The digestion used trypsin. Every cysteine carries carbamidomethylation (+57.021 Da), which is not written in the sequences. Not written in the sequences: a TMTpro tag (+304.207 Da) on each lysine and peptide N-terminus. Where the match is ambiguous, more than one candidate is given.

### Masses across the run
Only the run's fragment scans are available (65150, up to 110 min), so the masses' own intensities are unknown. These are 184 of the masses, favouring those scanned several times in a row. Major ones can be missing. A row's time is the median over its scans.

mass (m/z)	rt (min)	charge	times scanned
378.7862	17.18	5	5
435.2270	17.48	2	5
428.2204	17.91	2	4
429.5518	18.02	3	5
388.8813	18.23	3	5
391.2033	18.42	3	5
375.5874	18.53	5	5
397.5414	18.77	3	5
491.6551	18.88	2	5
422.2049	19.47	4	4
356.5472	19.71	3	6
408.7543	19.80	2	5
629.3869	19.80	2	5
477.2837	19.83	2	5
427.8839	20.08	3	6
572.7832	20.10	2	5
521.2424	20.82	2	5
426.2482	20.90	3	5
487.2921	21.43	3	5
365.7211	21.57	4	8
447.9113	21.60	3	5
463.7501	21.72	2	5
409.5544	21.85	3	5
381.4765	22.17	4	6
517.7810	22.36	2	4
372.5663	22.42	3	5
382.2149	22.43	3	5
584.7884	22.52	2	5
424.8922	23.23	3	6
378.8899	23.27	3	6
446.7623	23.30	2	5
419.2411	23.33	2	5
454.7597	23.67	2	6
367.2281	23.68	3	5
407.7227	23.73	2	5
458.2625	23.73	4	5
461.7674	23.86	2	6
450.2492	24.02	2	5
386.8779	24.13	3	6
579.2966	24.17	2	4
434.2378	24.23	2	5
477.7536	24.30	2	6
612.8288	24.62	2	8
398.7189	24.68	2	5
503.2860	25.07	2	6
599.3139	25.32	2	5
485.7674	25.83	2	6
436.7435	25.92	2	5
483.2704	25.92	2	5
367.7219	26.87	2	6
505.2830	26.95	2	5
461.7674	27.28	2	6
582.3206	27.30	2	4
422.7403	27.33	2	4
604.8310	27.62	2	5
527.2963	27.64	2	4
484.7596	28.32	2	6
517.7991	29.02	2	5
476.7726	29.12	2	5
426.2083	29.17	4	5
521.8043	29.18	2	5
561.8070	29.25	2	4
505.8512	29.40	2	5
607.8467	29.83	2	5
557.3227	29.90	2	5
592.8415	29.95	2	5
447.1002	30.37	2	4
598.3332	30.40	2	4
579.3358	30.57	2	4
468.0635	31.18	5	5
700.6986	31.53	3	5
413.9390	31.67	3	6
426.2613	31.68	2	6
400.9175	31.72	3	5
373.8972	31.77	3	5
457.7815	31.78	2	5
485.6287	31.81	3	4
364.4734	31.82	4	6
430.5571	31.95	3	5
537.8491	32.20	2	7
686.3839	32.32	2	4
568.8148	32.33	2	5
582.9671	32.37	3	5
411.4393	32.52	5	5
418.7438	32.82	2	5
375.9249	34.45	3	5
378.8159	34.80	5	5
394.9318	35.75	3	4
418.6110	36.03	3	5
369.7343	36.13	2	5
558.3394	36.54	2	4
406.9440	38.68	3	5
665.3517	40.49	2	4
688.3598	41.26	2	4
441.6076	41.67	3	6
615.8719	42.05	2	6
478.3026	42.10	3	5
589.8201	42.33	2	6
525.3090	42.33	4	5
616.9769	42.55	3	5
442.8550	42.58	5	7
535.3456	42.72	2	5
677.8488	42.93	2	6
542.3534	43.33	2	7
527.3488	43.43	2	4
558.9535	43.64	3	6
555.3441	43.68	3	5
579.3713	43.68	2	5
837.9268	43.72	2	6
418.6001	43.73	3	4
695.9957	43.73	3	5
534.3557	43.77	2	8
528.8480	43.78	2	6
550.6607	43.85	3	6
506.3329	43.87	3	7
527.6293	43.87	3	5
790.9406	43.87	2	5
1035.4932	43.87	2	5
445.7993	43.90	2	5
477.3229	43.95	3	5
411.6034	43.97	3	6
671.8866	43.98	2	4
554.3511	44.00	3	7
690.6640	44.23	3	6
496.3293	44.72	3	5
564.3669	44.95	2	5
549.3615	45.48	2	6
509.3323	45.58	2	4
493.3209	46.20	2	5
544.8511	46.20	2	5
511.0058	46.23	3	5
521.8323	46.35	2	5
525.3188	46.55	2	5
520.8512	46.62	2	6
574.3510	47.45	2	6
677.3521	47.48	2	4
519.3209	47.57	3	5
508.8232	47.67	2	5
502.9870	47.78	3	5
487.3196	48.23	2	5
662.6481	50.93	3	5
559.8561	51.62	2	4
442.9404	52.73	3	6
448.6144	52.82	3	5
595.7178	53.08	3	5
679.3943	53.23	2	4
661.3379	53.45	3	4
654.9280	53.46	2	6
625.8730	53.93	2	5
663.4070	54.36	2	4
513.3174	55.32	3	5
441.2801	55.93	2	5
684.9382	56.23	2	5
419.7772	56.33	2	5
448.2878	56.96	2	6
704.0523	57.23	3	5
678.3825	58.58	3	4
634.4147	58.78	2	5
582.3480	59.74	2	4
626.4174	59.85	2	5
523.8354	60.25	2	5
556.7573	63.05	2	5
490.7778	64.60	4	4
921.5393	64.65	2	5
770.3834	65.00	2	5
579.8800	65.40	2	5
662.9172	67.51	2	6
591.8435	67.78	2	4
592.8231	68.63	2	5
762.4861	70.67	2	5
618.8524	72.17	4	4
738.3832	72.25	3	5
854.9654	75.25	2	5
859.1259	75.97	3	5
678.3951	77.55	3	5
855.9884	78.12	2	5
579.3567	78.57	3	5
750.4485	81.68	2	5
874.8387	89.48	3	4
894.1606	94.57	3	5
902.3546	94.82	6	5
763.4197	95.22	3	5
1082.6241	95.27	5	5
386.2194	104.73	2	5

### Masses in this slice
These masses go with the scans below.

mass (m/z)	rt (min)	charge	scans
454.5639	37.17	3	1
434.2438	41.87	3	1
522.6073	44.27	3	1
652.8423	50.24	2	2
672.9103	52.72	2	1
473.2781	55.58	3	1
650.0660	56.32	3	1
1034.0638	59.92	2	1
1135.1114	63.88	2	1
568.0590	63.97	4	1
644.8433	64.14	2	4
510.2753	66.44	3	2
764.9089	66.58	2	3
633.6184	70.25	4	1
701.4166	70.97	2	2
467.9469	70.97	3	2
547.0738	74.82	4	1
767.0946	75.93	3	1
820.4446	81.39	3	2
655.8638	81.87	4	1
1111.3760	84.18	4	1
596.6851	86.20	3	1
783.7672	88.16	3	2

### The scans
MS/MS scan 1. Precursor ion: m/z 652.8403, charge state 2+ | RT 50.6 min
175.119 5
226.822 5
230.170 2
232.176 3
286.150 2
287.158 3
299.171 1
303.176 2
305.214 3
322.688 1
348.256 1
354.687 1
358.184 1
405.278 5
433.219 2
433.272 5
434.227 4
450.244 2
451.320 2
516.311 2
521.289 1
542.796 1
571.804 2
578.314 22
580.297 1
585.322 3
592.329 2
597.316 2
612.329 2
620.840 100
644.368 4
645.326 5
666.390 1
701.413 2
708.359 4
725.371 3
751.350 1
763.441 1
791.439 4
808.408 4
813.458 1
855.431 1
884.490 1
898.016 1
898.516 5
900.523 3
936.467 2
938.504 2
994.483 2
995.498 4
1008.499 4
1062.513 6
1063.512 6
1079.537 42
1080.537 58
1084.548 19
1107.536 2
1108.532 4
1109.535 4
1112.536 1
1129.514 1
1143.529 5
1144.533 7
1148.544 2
Potential peptides: {"QM(ox)QFFGAR": "fairly confident, 90%"}
What each peak is: 175.119: y1; 286.150: y3-NH3; 303.176: y3; 305.214: cleaved tag; 405.278: a1; 433.219: y4-NH3; 433.272: b1; 450.244: y4; 516.311: b2-CH4SO; 597.316: y5; 620.840: prec-CH4SO++; 644.368: b3-CH4SO; 708.359: b3; 725.371: y6; 791.439: b4-CH4SO; 808.408: y7-CH4SO; 855.431: b4; 938.504: b5-CH4SO; 1112.536: b7-H2O

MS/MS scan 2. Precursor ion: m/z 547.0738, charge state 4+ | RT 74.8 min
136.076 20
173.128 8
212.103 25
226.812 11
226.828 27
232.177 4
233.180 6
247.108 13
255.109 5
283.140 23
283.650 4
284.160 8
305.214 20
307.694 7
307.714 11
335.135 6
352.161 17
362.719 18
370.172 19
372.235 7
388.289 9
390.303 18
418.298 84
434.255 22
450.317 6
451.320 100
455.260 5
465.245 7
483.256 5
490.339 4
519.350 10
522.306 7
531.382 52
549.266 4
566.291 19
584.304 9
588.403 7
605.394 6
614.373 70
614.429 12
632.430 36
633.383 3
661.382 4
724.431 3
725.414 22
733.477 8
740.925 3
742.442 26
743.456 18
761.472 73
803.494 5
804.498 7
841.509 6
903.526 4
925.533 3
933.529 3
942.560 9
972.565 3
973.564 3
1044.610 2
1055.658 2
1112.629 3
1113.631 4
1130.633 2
Potential peptides: {"ILTEPNASITVQYK": "confident, 99%"}
What each peak is: 136.076: immonium Y; 212.103: internal PN; 283.140: internal PNA; 305.214: cleaved tag; 307.694: y2++; 370.172: internal PNAS; 390.303: a1; 418.298: b1; 451.320: y1; 483.256: internal PNASI; 531.382: b2; 584.304: internal PNASIT; 632.430: b3; 724.431: y3-H2O; 725.414: y3-NH3; 733.477: a4; 742.442: y3; 743.456: b4-H2O; 761.472: b4; 841.509: y4; 925.533: y5-NH3; 942.560: y5; 972.565: b6; 973.564: b6 M+1; 1112.629: b8-H2O; 1130.633: b8

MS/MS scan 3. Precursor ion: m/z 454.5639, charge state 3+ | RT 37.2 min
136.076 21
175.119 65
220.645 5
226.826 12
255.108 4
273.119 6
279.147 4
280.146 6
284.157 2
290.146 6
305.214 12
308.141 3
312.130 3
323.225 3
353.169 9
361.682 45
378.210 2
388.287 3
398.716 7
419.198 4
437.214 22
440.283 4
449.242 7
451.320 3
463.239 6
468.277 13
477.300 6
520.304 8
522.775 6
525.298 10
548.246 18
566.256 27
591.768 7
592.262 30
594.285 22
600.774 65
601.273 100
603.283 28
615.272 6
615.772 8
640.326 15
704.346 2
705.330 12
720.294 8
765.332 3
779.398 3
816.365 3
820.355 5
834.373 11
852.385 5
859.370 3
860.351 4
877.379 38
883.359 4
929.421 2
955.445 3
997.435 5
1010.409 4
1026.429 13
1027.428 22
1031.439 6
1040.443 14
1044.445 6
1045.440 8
Potential peptides: {"YGDREFDR": "confident, 99%"}
What each peak is: 136.076: immonium Y; 175.119: y1; 273.119: y2-NH3; 290.146: y2; 305.214: cleaved tag; 353.169: y5-NH3++; 361.682: y5++; 398.716: b4++; 419.198: y6++; 437.214: y3; 440.283: a1; 463.239: b5++; 468.277: b1; 525.298: b2; 548.246: y4-H2O; 566.256: y4; 594.285: b7++; 640.326: b3; 704.346: y5-H2O; 705.330: y5-NH3; 779.398: b4-NH3; 820.355: y6-NH3; 877.379: y7-NH3

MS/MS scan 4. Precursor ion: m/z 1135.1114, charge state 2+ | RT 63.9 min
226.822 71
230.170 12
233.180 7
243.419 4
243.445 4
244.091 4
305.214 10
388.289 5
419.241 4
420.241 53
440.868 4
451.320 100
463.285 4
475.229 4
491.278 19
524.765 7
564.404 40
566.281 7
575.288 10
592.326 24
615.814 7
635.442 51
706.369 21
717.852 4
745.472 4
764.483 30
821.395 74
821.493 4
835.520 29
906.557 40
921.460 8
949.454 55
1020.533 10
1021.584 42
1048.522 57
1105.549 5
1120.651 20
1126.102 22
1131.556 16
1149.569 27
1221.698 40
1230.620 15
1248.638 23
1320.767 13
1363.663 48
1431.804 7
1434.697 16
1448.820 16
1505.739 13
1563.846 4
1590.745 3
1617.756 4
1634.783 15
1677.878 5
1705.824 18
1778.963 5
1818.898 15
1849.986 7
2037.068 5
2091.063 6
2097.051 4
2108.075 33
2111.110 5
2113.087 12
Potential peptides: {"DATNDQVTVDAAEAIK": "confident, 99%"}
What each peak is: 244.091: internal DQ; 305.214: cleaved tag; 420.241: b1; 451.320: y1; 463.285: a2; 491.278: b2; 564.404: y2; 592.326: b3; 635.442: y3; 706.369: b4; 764.483: y4; 821.395: b5; 835.520: y5; 906.557: y6; 921.460: a6; 949.454: b6; 1020.533: a7; 1021.584: y7; 1048.522: b7; 1120.651: y8; 1126.102: prec-H2O++; 1131.556: b8-H2O; 1149.569: b8; 1221.698: y9; 1230.620: b9-H2O; 1248.638: b9; 1320.767: y10; 1363.663: b10; 1431.804: y11-NH3; 1434.697: b11; 1448.820: y11; 1505.739: b12; 1563.846: y12; 1617.756: b13-NH3; 1634.783: b13; 1705.824: b14; 1818.898: b15; 1849.986: y15

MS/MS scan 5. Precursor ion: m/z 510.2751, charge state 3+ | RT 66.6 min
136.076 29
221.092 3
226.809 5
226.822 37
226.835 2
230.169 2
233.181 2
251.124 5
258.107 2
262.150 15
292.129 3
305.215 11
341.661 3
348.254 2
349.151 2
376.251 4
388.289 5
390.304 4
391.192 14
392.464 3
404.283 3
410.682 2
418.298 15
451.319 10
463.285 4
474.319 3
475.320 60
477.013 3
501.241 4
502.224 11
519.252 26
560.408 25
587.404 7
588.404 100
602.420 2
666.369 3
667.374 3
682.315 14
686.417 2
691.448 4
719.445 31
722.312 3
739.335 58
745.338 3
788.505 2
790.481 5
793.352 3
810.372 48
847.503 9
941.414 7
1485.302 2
Potential peptides: {"LGLMAGYQESR": "confident, 99%"}
What each peak is: 136.076: immonium Y; 221.092: internal GY; 251.124: y4-H2O++; 258.107: internal QE; 262.150: y2; 292.129: internal YQ; 305.215: cleaved tag; 341.661: y5++; 349.151: internal GYQ; 390.304: a1; 391.192: y3; 418.298: b1; 475.320: b2; 501.241: y4-H2O; 502.224: y4-NH3; 519.252: y4; 560.408: a3; 588.404: b3; 682.315: y5; 691.448: a4; 719.445: b4; 722.312: y6-NH3; 739.335: y6; 790.481: b5; 793.352: y7-NH3; 810.372: y7; 847.503: b6; 941.414: y8

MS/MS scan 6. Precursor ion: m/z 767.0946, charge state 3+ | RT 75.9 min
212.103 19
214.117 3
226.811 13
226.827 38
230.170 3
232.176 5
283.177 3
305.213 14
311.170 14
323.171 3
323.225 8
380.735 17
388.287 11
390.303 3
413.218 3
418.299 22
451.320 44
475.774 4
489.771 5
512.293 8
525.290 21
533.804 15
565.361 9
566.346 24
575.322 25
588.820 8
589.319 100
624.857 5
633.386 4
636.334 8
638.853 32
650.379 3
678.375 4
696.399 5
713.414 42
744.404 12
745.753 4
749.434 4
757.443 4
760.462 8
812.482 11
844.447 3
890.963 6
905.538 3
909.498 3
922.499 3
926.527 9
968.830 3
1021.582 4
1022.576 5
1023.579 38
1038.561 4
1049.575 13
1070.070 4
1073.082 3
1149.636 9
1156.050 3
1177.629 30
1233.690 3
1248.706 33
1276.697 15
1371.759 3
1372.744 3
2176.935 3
Potential peptides: {"RLADSMAQVPNVFDK": "confident, 99%"}
What each peak is: 212.103: internal PN; 214.117: internal NV; 305.213: cleaved tag; 311.170: internal VPN; 323.225: b3++; 380.735: b4++; 451.320: y1; 489.771: b6++; 512.293: y6++; 525.290: b7++; 566.346: y2; 589.319: b8++; 638.853: b9++; 678.375: b10-H2O++; 713.414: y3; 744.404: b11++; 760.462: b4; 812.482: y4; 909.498: y5-NH3; 926.527: y5; 1021.582: a7; 1022.576: a7 M+1; 1023.579: y6; 1049.575: b7; 1149.636: a8; 1177.629: b8; 1248.706: a9; 1276.697: b9

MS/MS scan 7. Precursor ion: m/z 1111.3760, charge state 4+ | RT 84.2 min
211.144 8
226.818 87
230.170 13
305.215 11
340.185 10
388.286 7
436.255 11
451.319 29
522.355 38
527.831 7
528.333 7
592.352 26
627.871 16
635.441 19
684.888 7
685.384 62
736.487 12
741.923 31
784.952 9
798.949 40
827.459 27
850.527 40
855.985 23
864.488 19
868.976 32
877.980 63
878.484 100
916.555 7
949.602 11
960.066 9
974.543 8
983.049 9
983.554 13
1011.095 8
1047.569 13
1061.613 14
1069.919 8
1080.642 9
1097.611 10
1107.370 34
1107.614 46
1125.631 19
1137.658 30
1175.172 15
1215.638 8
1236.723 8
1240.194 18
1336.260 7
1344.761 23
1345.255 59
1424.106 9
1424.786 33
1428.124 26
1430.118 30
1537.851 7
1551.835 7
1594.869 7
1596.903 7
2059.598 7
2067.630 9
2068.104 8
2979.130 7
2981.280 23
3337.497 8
Potential peptides: {"MSKVEADLNGTPIEVETTSYKVGMVNTLAK": "confident, 99%"}
What each peak is: 211.144: internal PI; 305.215: cleaved tag; 340.185: internal PIE; 436.255: b1; 451.319: y1; 522.355: y2; 527.831: b4++; 528.333: b4++ M+1; 592.352: b5++; 627.871: b6++; 635.441: y3; 685.384: b7++; 736.487: y4; 741.923: b8++; 798.949: b9++; 827.459: b10++; 850.527: y5; 864.488: y18+++; 868.976: b11-H2O++; 877.980: b11++; 878.484: b11++ M+1; 916.555: y11++; 949.602: y6; 960.066: y12++; 974.543: b13-NH3++; 983.049: b13++; 983.554: b13++ M+1; 1047.569: b14++; 1080.642: y7; 1125.631: y15++; 1137.658: y8; 1175.172: y16++; 1236.723: y9; 1336.260: y19-NH3++; 1344.761: y19++; 1345.255: y19++ M+1; 1594.869: y24++; 1596.903: b9

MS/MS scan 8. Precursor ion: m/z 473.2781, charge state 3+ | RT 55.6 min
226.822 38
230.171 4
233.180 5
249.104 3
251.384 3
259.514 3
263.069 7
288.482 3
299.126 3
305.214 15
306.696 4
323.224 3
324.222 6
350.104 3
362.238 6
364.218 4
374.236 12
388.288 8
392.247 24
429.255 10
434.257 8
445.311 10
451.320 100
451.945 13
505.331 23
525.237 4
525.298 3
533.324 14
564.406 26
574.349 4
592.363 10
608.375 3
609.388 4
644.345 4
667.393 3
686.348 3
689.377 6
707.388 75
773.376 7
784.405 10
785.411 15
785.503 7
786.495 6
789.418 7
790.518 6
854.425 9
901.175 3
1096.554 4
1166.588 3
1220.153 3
Potential peptides: {"SLSDM(ox)LK": "confident, 99%"}
What each peak is: 263.069: internal DM(ox); 305.214: cleaved tag; 350.104: internal SDM(ox); 392.247: b1; 451.320: y1; 451.945: prec-CH4SO+++; 505.331: b2; 564.406: y2; 574.349: b3-H2O; 592.363: b3; 689.377: b4-H2O; 707.388: b4; 854.425: b5

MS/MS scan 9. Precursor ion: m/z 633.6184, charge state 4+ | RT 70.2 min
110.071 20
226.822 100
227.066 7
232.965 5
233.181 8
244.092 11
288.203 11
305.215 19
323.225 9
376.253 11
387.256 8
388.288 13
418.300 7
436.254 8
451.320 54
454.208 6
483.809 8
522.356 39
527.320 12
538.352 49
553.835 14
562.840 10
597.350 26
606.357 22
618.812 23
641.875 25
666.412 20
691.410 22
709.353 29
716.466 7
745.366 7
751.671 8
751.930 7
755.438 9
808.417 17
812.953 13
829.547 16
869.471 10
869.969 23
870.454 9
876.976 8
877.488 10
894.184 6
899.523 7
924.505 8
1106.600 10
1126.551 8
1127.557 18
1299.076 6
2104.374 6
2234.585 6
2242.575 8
Potential peptides: {"AIQVLHSASAVQDQLQSK": "confident, 99%"}
What each peak is: 110.071: immonium H; 244.092: internal QD; 305.215: cleaved tag; 376.253: b1; 451.320: y1; 483.809: b6++; 527.320: b7++; 538.352: y2; 553.835: b8-H2O++; 562.840: b8++; 597.350: b9-H2O++; 606.357: b9++; 641.875: b10++; 666.412: y3; 691.410: b11++; 716.466: b4; 755.438: b12++; 812.953: b13++; 829.547: b5; 876.976: b14++

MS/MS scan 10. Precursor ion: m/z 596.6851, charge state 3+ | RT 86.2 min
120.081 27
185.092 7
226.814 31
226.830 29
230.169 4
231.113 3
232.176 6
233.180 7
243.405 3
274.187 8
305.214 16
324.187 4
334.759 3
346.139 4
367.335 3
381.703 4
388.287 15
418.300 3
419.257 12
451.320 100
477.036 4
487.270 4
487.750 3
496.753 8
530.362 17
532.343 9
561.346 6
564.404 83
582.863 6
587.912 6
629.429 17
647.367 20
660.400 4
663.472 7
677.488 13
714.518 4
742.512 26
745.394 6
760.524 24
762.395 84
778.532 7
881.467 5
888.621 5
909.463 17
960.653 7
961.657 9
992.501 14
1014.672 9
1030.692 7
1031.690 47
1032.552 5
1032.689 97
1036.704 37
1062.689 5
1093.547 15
Potential peptides: {"NLDDFTTLLK": "confident, 99%"}
What each peak is: 120.081: immonium F; 305.214: cleaved tag; 419.257: b1; 451.320: y1; 532.343: b2; 564.404: y2; 647.367: b3; 677.488: y3; 760.524: y4-H2O; 762.395: b4; 778.532: y4; 881.467: a5; 909.463: b5; 992.501: b6-H2O; 1093.547: b7-H2O

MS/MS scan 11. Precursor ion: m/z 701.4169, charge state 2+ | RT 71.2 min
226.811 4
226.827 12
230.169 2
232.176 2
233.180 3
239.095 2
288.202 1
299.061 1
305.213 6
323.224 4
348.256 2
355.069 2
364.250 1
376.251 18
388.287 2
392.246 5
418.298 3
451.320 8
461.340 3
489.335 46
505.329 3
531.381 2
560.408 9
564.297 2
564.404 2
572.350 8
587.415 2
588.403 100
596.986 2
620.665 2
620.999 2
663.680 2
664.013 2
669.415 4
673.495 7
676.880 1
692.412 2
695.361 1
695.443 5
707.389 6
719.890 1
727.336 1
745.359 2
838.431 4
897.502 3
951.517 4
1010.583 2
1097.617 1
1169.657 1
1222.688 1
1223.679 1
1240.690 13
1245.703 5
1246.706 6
Against scan 8, the neutral mass is about 15.99 Da lighter. Recurring here: scan 8's b1, b2, b4, y1 and y2. Shifted by that mass: that scan's b5 to 838.431.
Potential peptides: {"SLSDMLK": "fairly confident, 90%"}
What each peak is: 305.213: cleaved tag; 364.250: a1; 392.246: b1; 451.320: y1; 505.329: b2; 564.404: y2; 692.412: prec-H2O++; 695.443: y3; 707.389: b4; 838.431: b5; 897.502: y5; 951.517: b6; 1010.583: y6

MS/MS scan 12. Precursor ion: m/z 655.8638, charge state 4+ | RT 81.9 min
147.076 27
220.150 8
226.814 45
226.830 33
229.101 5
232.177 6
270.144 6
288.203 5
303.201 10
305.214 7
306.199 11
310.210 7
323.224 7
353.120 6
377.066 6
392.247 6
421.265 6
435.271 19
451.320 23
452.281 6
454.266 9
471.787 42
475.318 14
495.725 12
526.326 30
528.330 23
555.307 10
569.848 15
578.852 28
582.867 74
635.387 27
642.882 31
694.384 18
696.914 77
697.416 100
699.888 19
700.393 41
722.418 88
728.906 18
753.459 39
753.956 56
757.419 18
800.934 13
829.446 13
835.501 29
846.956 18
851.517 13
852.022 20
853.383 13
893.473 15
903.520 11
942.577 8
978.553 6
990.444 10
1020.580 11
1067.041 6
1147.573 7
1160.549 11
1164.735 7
Potential peptides: {"RLPGVDITQN(deam)GGSGQLSSIFIR": "confident, 98%"}
What each peak is: 288.203: y2; 305.214: cleaved tag; 435.271: y3; 471.787: b6++; 528.330: b7++; 569.848: b8-H2O++; 578.852: b8++; 635.387: y5; 642.882: b9++; 700.393: b10++; 722.418: y6; 728.906: b11++; 757.419: b12++; 800.934: b13++; 829.446: b14++; 835.501: y7; 893.473: b15++; 1020.580: y9

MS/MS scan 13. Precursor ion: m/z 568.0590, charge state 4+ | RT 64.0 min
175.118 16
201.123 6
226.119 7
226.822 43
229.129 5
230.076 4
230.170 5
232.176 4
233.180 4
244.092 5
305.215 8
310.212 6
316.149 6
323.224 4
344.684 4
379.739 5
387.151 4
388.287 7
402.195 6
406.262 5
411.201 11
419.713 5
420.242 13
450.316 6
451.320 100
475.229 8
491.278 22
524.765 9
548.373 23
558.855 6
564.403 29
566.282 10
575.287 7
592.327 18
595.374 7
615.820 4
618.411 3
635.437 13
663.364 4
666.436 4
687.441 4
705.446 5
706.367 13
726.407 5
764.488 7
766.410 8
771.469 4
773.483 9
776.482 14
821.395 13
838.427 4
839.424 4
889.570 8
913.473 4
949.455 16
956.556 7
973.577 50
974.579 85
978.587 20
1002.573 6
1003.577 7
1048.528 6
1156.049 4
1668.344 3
Same neutral mass as scan 4, at another charge and at about the same time. Shared peaks include that scan's b4, b5, b6, b7, y1, y2, y3 and y4.
Potential peptides: {"DATNDQVTVDAAEAIK": "confident, 99%"}
What each peak is: 305.215: cleaved tag; 316.149: internal TVD; 387.151: internal DAAE; 420.242: b1; 451.320: y1; 491.278: b2; 564.403: y2; 592.327: b3; 618.411: y3-NH3; 635.437: y3; 706.367: b4; 764.488: y4; 821.395: b5; 949.455: b6; 1003.577: y7-H2O; 1048.528: b7

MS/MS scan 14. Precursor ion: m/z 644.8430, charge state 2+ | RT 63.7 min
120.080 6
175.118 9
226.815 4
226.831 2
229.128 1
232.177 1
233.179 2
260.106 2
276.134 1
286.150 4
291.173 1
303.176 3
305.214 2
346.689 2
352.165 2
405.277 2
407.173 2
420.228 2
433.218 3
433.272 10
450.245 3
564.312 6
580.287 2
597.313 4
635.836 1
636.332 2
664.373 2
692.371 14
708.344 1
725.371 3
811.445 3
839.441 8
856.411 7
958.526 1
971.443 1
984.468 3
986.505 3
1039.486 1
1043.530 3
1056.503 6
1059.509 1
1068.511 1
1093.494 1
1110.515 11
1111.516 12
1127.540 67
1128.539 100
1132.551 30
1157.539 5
Against scan 1, the neutral mass is about 15.99 Da lighter. The peaks in common include scan 1's b1, y1, y3, y4, y5 and y6. Shifted by that mass: scan 1's b3 to 692.371, b4 to 839.441.
Potential peptides: {"QMQFFGAR": "confident, 99%"}
What each peak is: 120.080: immonium F; 175.118: y1; 229.128: y2-NH3; 276.134: internal FGA; 286.150: y3-NH3; 303.176: y3; 305.214: cleaved tag; 352.165: internal FFG; 405.277: a1; 407.173: internal MQF; 433.218: y4-NH3; 433.272: b1; 450.245: y4; 564.312: b2; 580.287: y5-NH3; 597.313: y5; 635.836: prec-H2O++; 636.332: prec-NH3++; 664.373: a3; 692.371: b3; 708.344: y6-NH3; 725.371: y6; 811.445: a4; 839.441: b4; 856.411: y7; 986.505: b5; 1043.530: b6

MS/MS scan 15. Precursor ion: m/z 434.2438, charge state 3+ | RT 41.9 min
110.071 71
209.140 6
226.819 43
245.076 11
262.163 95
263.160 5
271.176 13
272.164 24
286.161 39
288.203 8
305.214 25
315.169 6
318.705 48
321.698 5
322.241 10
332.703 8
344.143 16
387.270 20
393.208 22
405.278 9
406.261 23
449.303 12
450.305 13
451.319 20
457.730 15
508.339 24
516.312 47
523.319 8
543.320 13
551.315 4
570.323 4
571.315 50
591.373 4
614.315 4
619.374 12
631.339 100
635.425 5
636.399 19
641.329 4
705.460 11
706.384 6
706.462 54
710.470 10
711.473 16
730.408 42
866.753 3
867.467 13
Potential peptides: {"EHVDEVLR": "confident, 99%"}
What each peak is: 110.071: immonium H; 245.076: internal DE; 271.176: y2-NH3; 286.161: b2++; 288.203: y2; 305.214: cleaved tag; 344.143: internal VDE; 387.270: y3; 393.208: b4++; 406.261: a1; 457.730: b5++; 516.312: y4; 543.320: a2; 571.315: b2; 614.315: y5-NH3; 631.339: y5; 730.408: y6; 867.467: y7

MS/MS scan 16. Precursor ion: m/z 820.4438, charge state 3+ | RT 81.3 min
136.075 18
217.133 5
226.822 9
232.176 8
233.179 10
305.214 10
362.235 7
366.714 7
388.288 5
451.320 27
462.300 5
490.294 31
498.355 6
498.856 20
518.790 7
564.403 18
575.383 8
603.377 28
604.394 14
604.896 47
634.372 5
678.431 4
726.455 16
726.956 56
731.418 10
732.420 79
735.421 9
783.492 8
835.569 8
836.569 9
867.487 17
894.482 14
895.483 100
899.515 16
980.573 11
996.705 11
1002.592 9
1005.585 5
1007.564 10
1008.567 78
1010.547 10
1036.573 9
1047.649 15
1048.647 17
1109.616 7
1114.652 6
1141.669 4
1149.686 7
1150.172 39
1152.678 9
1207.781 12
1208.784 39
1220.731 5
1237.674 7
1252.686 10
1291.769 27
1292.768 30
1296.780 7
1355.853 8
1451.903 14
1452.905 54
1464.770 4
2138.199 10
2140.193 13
Potential peptides: {"LTDTFQVQWHGYDLK": "fairly confident, 90%"}
What each peak is: 136.075: immonium Y; 305.214: cleaved tag; 451.320: y1; 518.790: y6++; 564.403: y2; 634.372: b3; 735.421: b4; 899.515: y5; 1010.547: b6; 1036.573: y6; 1109.616: b7; 1237.674: b8
Probable second peptide in the scan: GQIEYIPFPDKLK (3+, m/z 820.83): 490.294: b2; 603.377: b3; 732.420: b4; 895.483: b5; 996.705: y3; 1008.567: b6; 1208.784: y5; 1252.686: b8; 1355.853: y6; 1452.905: y7; 1464.770: b10

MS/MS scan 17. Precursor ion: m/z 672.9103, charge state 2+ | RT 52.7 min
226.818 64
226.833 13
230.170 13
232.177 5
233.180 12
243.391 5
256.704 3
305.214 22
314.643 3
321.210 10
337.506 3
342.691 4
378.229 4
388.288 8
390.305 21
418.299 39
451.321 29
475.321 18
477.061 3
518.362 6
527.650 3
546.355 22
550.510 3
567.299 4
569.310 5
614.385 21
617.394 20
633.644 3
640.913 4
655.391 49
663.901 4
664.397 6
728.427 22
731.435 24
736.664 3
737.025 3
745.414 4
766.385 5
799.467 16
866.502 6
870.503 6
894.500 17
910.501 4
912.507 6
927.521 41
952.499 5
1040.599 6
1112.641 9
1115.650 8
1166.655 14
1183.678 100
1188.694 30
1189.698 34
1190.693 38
Potential peptides: {"LGAANYK": "confident, 99%"}
What each peak is: 305.214: cleaved tag; 390.305: a1; 418.299: b1; 451.321: y1; 475.321: b2; 518.362: a3; 546.355: b3; 614.385: y2; 617.394: b4; 663.901: prec-H2O++; 664.397: prec-NH3++; 728.427: y3; 731.435: b5; 799.467: y4; 866.502: a6; 870.503: y5; 894.500: b6; 910.501: y6-NH3; 927.521: y6

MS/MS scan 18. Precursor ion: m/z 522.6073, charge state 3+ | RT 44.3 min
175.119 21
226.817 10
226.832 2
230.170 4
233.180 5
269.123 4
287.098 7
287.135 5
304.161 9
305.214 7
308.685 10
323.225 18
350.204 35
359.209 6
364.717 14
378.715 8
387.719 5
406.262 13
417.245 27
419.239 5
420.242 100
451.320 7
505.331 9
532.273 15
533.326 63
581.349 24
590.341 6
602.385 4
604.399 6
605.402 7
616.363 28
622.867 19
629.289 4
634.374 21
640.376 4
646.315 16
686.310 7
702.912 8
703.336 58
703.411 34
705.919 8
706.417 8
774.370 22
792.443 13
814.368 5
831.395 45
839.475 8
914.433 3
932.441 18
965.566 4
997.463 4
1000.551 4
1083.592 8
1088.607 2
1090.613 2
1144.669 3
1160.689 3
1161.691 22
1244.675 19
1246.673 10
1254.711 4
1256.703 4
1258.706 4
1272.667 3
Potential peptides: {"DITTGAGNDIER": "confident, 99%"}
What each peak is: 175.119: y1; 287.098: internal GND; 287.135: y2-NH3; 304.161: y2; 305.214: cleaved tag; 417.245: y3; 420.242: b1; 505.331: a2; 532.273: y4; 533.326: b2; 616.363: b3-H2O; 629.289: y5-NH3; 634.374: b3; 646.315: y5; 686.310: y6-NH3; 703.336: y6; 774.370: y7; 792.443: b5; 814.368: y8-NH3; 831.395: y8; 914.433: y9-H2O; 932.441: y9

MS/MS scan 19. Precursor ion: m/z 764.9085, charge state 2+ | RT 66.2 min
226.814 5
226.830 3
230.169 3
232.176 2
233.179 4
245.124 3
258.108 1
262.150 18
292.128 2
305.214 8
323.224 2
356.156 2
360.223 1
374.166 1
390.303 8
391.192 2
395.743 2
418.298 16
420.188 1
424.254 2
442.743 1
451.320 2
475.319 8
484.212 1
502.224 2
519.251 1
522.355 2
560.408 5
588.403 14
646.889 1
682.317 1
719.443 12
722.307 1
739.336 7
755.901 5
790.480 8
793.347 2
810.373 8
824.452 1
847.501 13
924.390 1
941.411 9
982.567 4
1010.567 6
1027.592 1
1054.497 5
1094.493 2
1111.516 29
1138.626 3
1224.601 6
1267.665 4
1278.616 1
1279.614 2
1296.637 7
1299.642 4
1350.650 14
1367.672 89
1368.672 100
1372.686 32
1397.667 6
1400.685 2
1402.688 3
The same neutral mass as scan 5, in a different charge state and at about the same time. Shared peaks include that scan's b6, y2, y3, y4, y5, y6, y7 and y8.
Potential peptides: {"LGLMAGYQESR": "confident, 99%"}
What each peak is: 245.124: y2-NH3; 262.150: y2; 292.128: internal AGY; 305.214: cleaved tag; 374.166: y3-NH3; 390.303: a1; 391.192: y3; 418.298: b1; 420.188: internal AGYQ; 475.319: b2; 502.224: y4-NH3; 519.251: y4; 560.408: a3; 588.403: b3; 682.317: y5; 719.443: b4; 722.307: y6-NH3; 739.336: y6; 755.901: prec-H2O++; 790.480: b5; 793.347: y7-NH3; 810.373: y7; 847.501: b6; 924.390: y8-NH3; 941.411: y8; 982.567: a7; 1010.567: b7; 1054.497: y9; 1094.493: y10-NH3; 1111.516: y10; 1138.626: b8; 1267.665: b9

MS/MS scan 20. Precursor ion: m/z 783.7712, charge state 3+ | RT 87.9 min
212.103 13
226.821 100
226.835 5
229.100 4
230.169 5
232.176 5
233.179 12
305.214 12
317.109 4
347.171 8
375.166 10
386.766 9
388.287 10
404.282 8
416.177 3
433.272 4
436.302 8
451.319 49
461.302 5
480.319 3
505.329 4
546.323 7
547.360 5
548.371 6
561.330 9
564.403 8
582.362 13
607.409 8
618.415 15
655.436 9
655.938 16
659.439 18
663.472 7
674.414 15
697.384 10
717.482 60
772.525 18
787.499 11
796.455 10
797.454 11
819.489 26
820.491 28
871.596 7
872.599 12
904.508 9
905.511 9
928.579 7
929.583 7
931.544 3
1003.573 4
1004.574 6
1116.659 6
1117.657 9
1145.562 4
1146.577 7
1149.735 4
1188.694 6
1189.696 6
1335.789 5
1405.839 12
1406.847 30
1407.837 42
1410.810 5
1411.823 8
Potential peptides: {"VTLVPNYYEAVVN(deam)MK": "confident, 99%"}
What each peak is: 305.214: cleaved tag; 375.166: internal PNY; 404.282: b1; 451.319: y1; 505.329: b2; 582.362: y2; 618.415: b3; 697.384: y3; 717.482: b4; 796.455: y4; 928.579: b6; 929.583: b6 M+1

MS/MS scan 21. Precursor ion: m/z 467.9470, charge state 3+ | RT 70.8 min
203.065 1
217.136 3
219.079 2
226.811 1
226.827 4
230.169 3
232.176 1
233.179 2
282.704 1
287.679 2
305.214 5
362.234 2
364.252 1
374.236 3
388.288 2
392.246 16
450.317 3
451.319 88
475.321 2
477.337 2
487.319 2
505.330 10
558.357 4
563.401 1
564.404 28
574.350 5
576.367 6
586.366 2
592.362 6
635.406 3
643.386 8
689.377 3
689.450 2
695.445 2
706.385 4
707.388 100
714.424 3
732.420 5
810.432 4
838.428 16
The same neutral mass as scan 11, at another charge and at about the same time. The peaks in common include that scan's b1, b2, b4, b5, y1, y2 and y3.
Potential peptides: {"SLSDMLK": "confident, 98%"}
What each peak is: 203.065: internal SD; 282.704: y2++; 305.214: cleaved tag; 364.252: a1; 392.246: b1; 451.319: y1; 477.337: a2; 487.319: b2-H2O; 505.330: b2; 564.404: y2; 574.350: b3-H2O; 592.362: b3; 689.377: b4-H2O; 695.445: y3; 707.388: b4; 810.432: a5; 838.428: b5
Probable second peptide in the scan: GITLAGGGALIR (3+, m/z 468.29): 475.321: b2; 576.367: b3; 586.366: y6; 643.386: y7; 689.450: b4; 714.424: y8

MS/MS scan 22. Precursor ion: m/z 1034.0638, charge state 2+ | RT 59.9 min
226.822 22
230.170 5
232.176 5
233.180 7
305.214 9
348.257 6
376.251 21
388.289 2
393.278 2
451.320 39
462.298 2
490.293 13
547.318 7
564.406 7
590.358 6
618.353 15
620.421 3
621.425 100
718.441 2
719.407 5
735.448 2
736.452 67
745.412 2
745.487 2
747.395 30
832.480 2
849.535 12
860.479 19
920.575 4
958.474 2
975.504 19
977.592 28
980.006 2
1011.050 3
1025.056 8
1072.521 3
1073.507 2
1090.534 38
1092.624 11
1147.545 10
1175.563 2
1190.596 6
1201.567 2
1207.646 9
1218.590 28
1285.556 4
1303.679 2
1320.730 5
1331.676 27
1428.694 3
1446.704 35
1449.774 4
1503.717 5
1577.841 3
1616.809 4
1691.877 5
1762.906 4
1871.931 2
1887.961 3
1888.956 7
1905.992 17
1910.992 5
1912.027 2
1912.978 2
Potential peptides: {"ANGAEIDDGAIN(deam)GIK": "confident, 99%"}
What each peak is: 305.214: cleaved tag; 348.257: a1; 376.251: b1; 451.320: y1; 462.298: a2; 490.293: b2; 547.318: b3; 564.406: y2; 590.358: a4; 618.353: b4; 621.425: y3; 718.441: y4-H2O; 736.452: y4; 747.395: b5; 832.480: a6; 849.535: y5; 860.479: b6; 920.575: y6; 958.474: b7-NH3; 975.504: b7; 977.592: y7; 1025.056: prec-H2O++; 1072.521: b8-H2O; 1073.507: b8-NH3; 1090.534: b8; 1092.624: y8; 1147.545: b9; 1190.596: a10; 1201.567: b10-NH3; 1207.646: y9; 1218.590: b10; 1303.679: a11; 1320.730: y10; 1331.676: b11; 1428.694: b12-H2O; 1446.704: b12; 1449.774: y11; 1503.717: b13; 1577.841: y13; 1616.809: b14; 1691.877: y14

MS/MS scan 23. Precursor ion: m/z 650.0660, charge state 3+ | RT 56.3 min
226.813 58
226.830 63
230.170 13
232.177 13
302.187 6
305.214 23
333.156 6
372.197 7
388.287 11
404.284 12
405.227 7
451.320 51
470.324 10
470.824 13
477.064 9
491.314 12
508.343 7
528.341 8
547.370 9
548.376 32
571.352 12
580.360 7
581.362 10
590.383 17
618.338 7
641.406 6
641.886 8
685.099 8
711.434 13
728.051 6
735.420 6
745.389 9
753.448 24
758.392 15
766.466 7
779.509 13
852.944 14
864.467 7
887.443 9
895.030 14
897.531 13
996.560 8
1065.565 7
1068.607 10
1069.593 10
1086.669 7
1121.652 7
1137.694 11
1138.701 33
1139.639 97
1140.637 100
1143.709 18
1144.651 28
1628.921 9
Potential peptides: unknown

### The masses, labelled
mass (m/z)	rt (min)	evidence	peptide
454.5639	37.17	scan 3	YGDREFDR
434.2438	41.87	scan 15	EHVDEVLR
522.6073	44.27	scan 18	DITTGAGNDIER
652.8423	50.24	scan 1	QM(ox)QFFGAR
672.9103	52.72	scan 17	LGAANYK
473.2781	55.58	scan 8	SLSDM(ox)LK
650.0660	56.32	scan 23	unassigned
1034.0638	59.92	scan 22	ANGAEIDDGAIN(deam)GIK
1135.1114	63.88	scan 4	DATNDQVTVDAAEAIK
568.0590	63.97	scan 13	DATNDQVTVDAAEAIK
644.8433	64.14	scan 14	QMQFFGAR
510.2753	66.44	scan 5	LGLMAGYQESR
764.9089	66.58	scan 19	LGLMAGYQESR
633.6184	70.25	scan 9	AIQVLHSASAVQDQLQSK
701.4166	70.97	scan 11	SLSDMLK
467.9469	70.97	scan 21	SLSDMLK
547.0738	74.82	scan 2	ILTEPNASITVQYK
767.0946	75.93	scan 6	RLADSMAQVPNVFDK
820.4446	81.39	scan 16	LTDTFQVQWHGYDLK
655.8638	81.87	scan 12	RLPGVDITQN(deam)GGSGQLSSIFIR
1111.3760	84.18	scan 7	MSKVEADLNGTPIEVETTSYKVGMVNTLAK
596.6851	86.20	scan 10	NLDDFTTLLK
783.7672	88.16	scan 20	VTLVPNYYEAVVN(deam)MK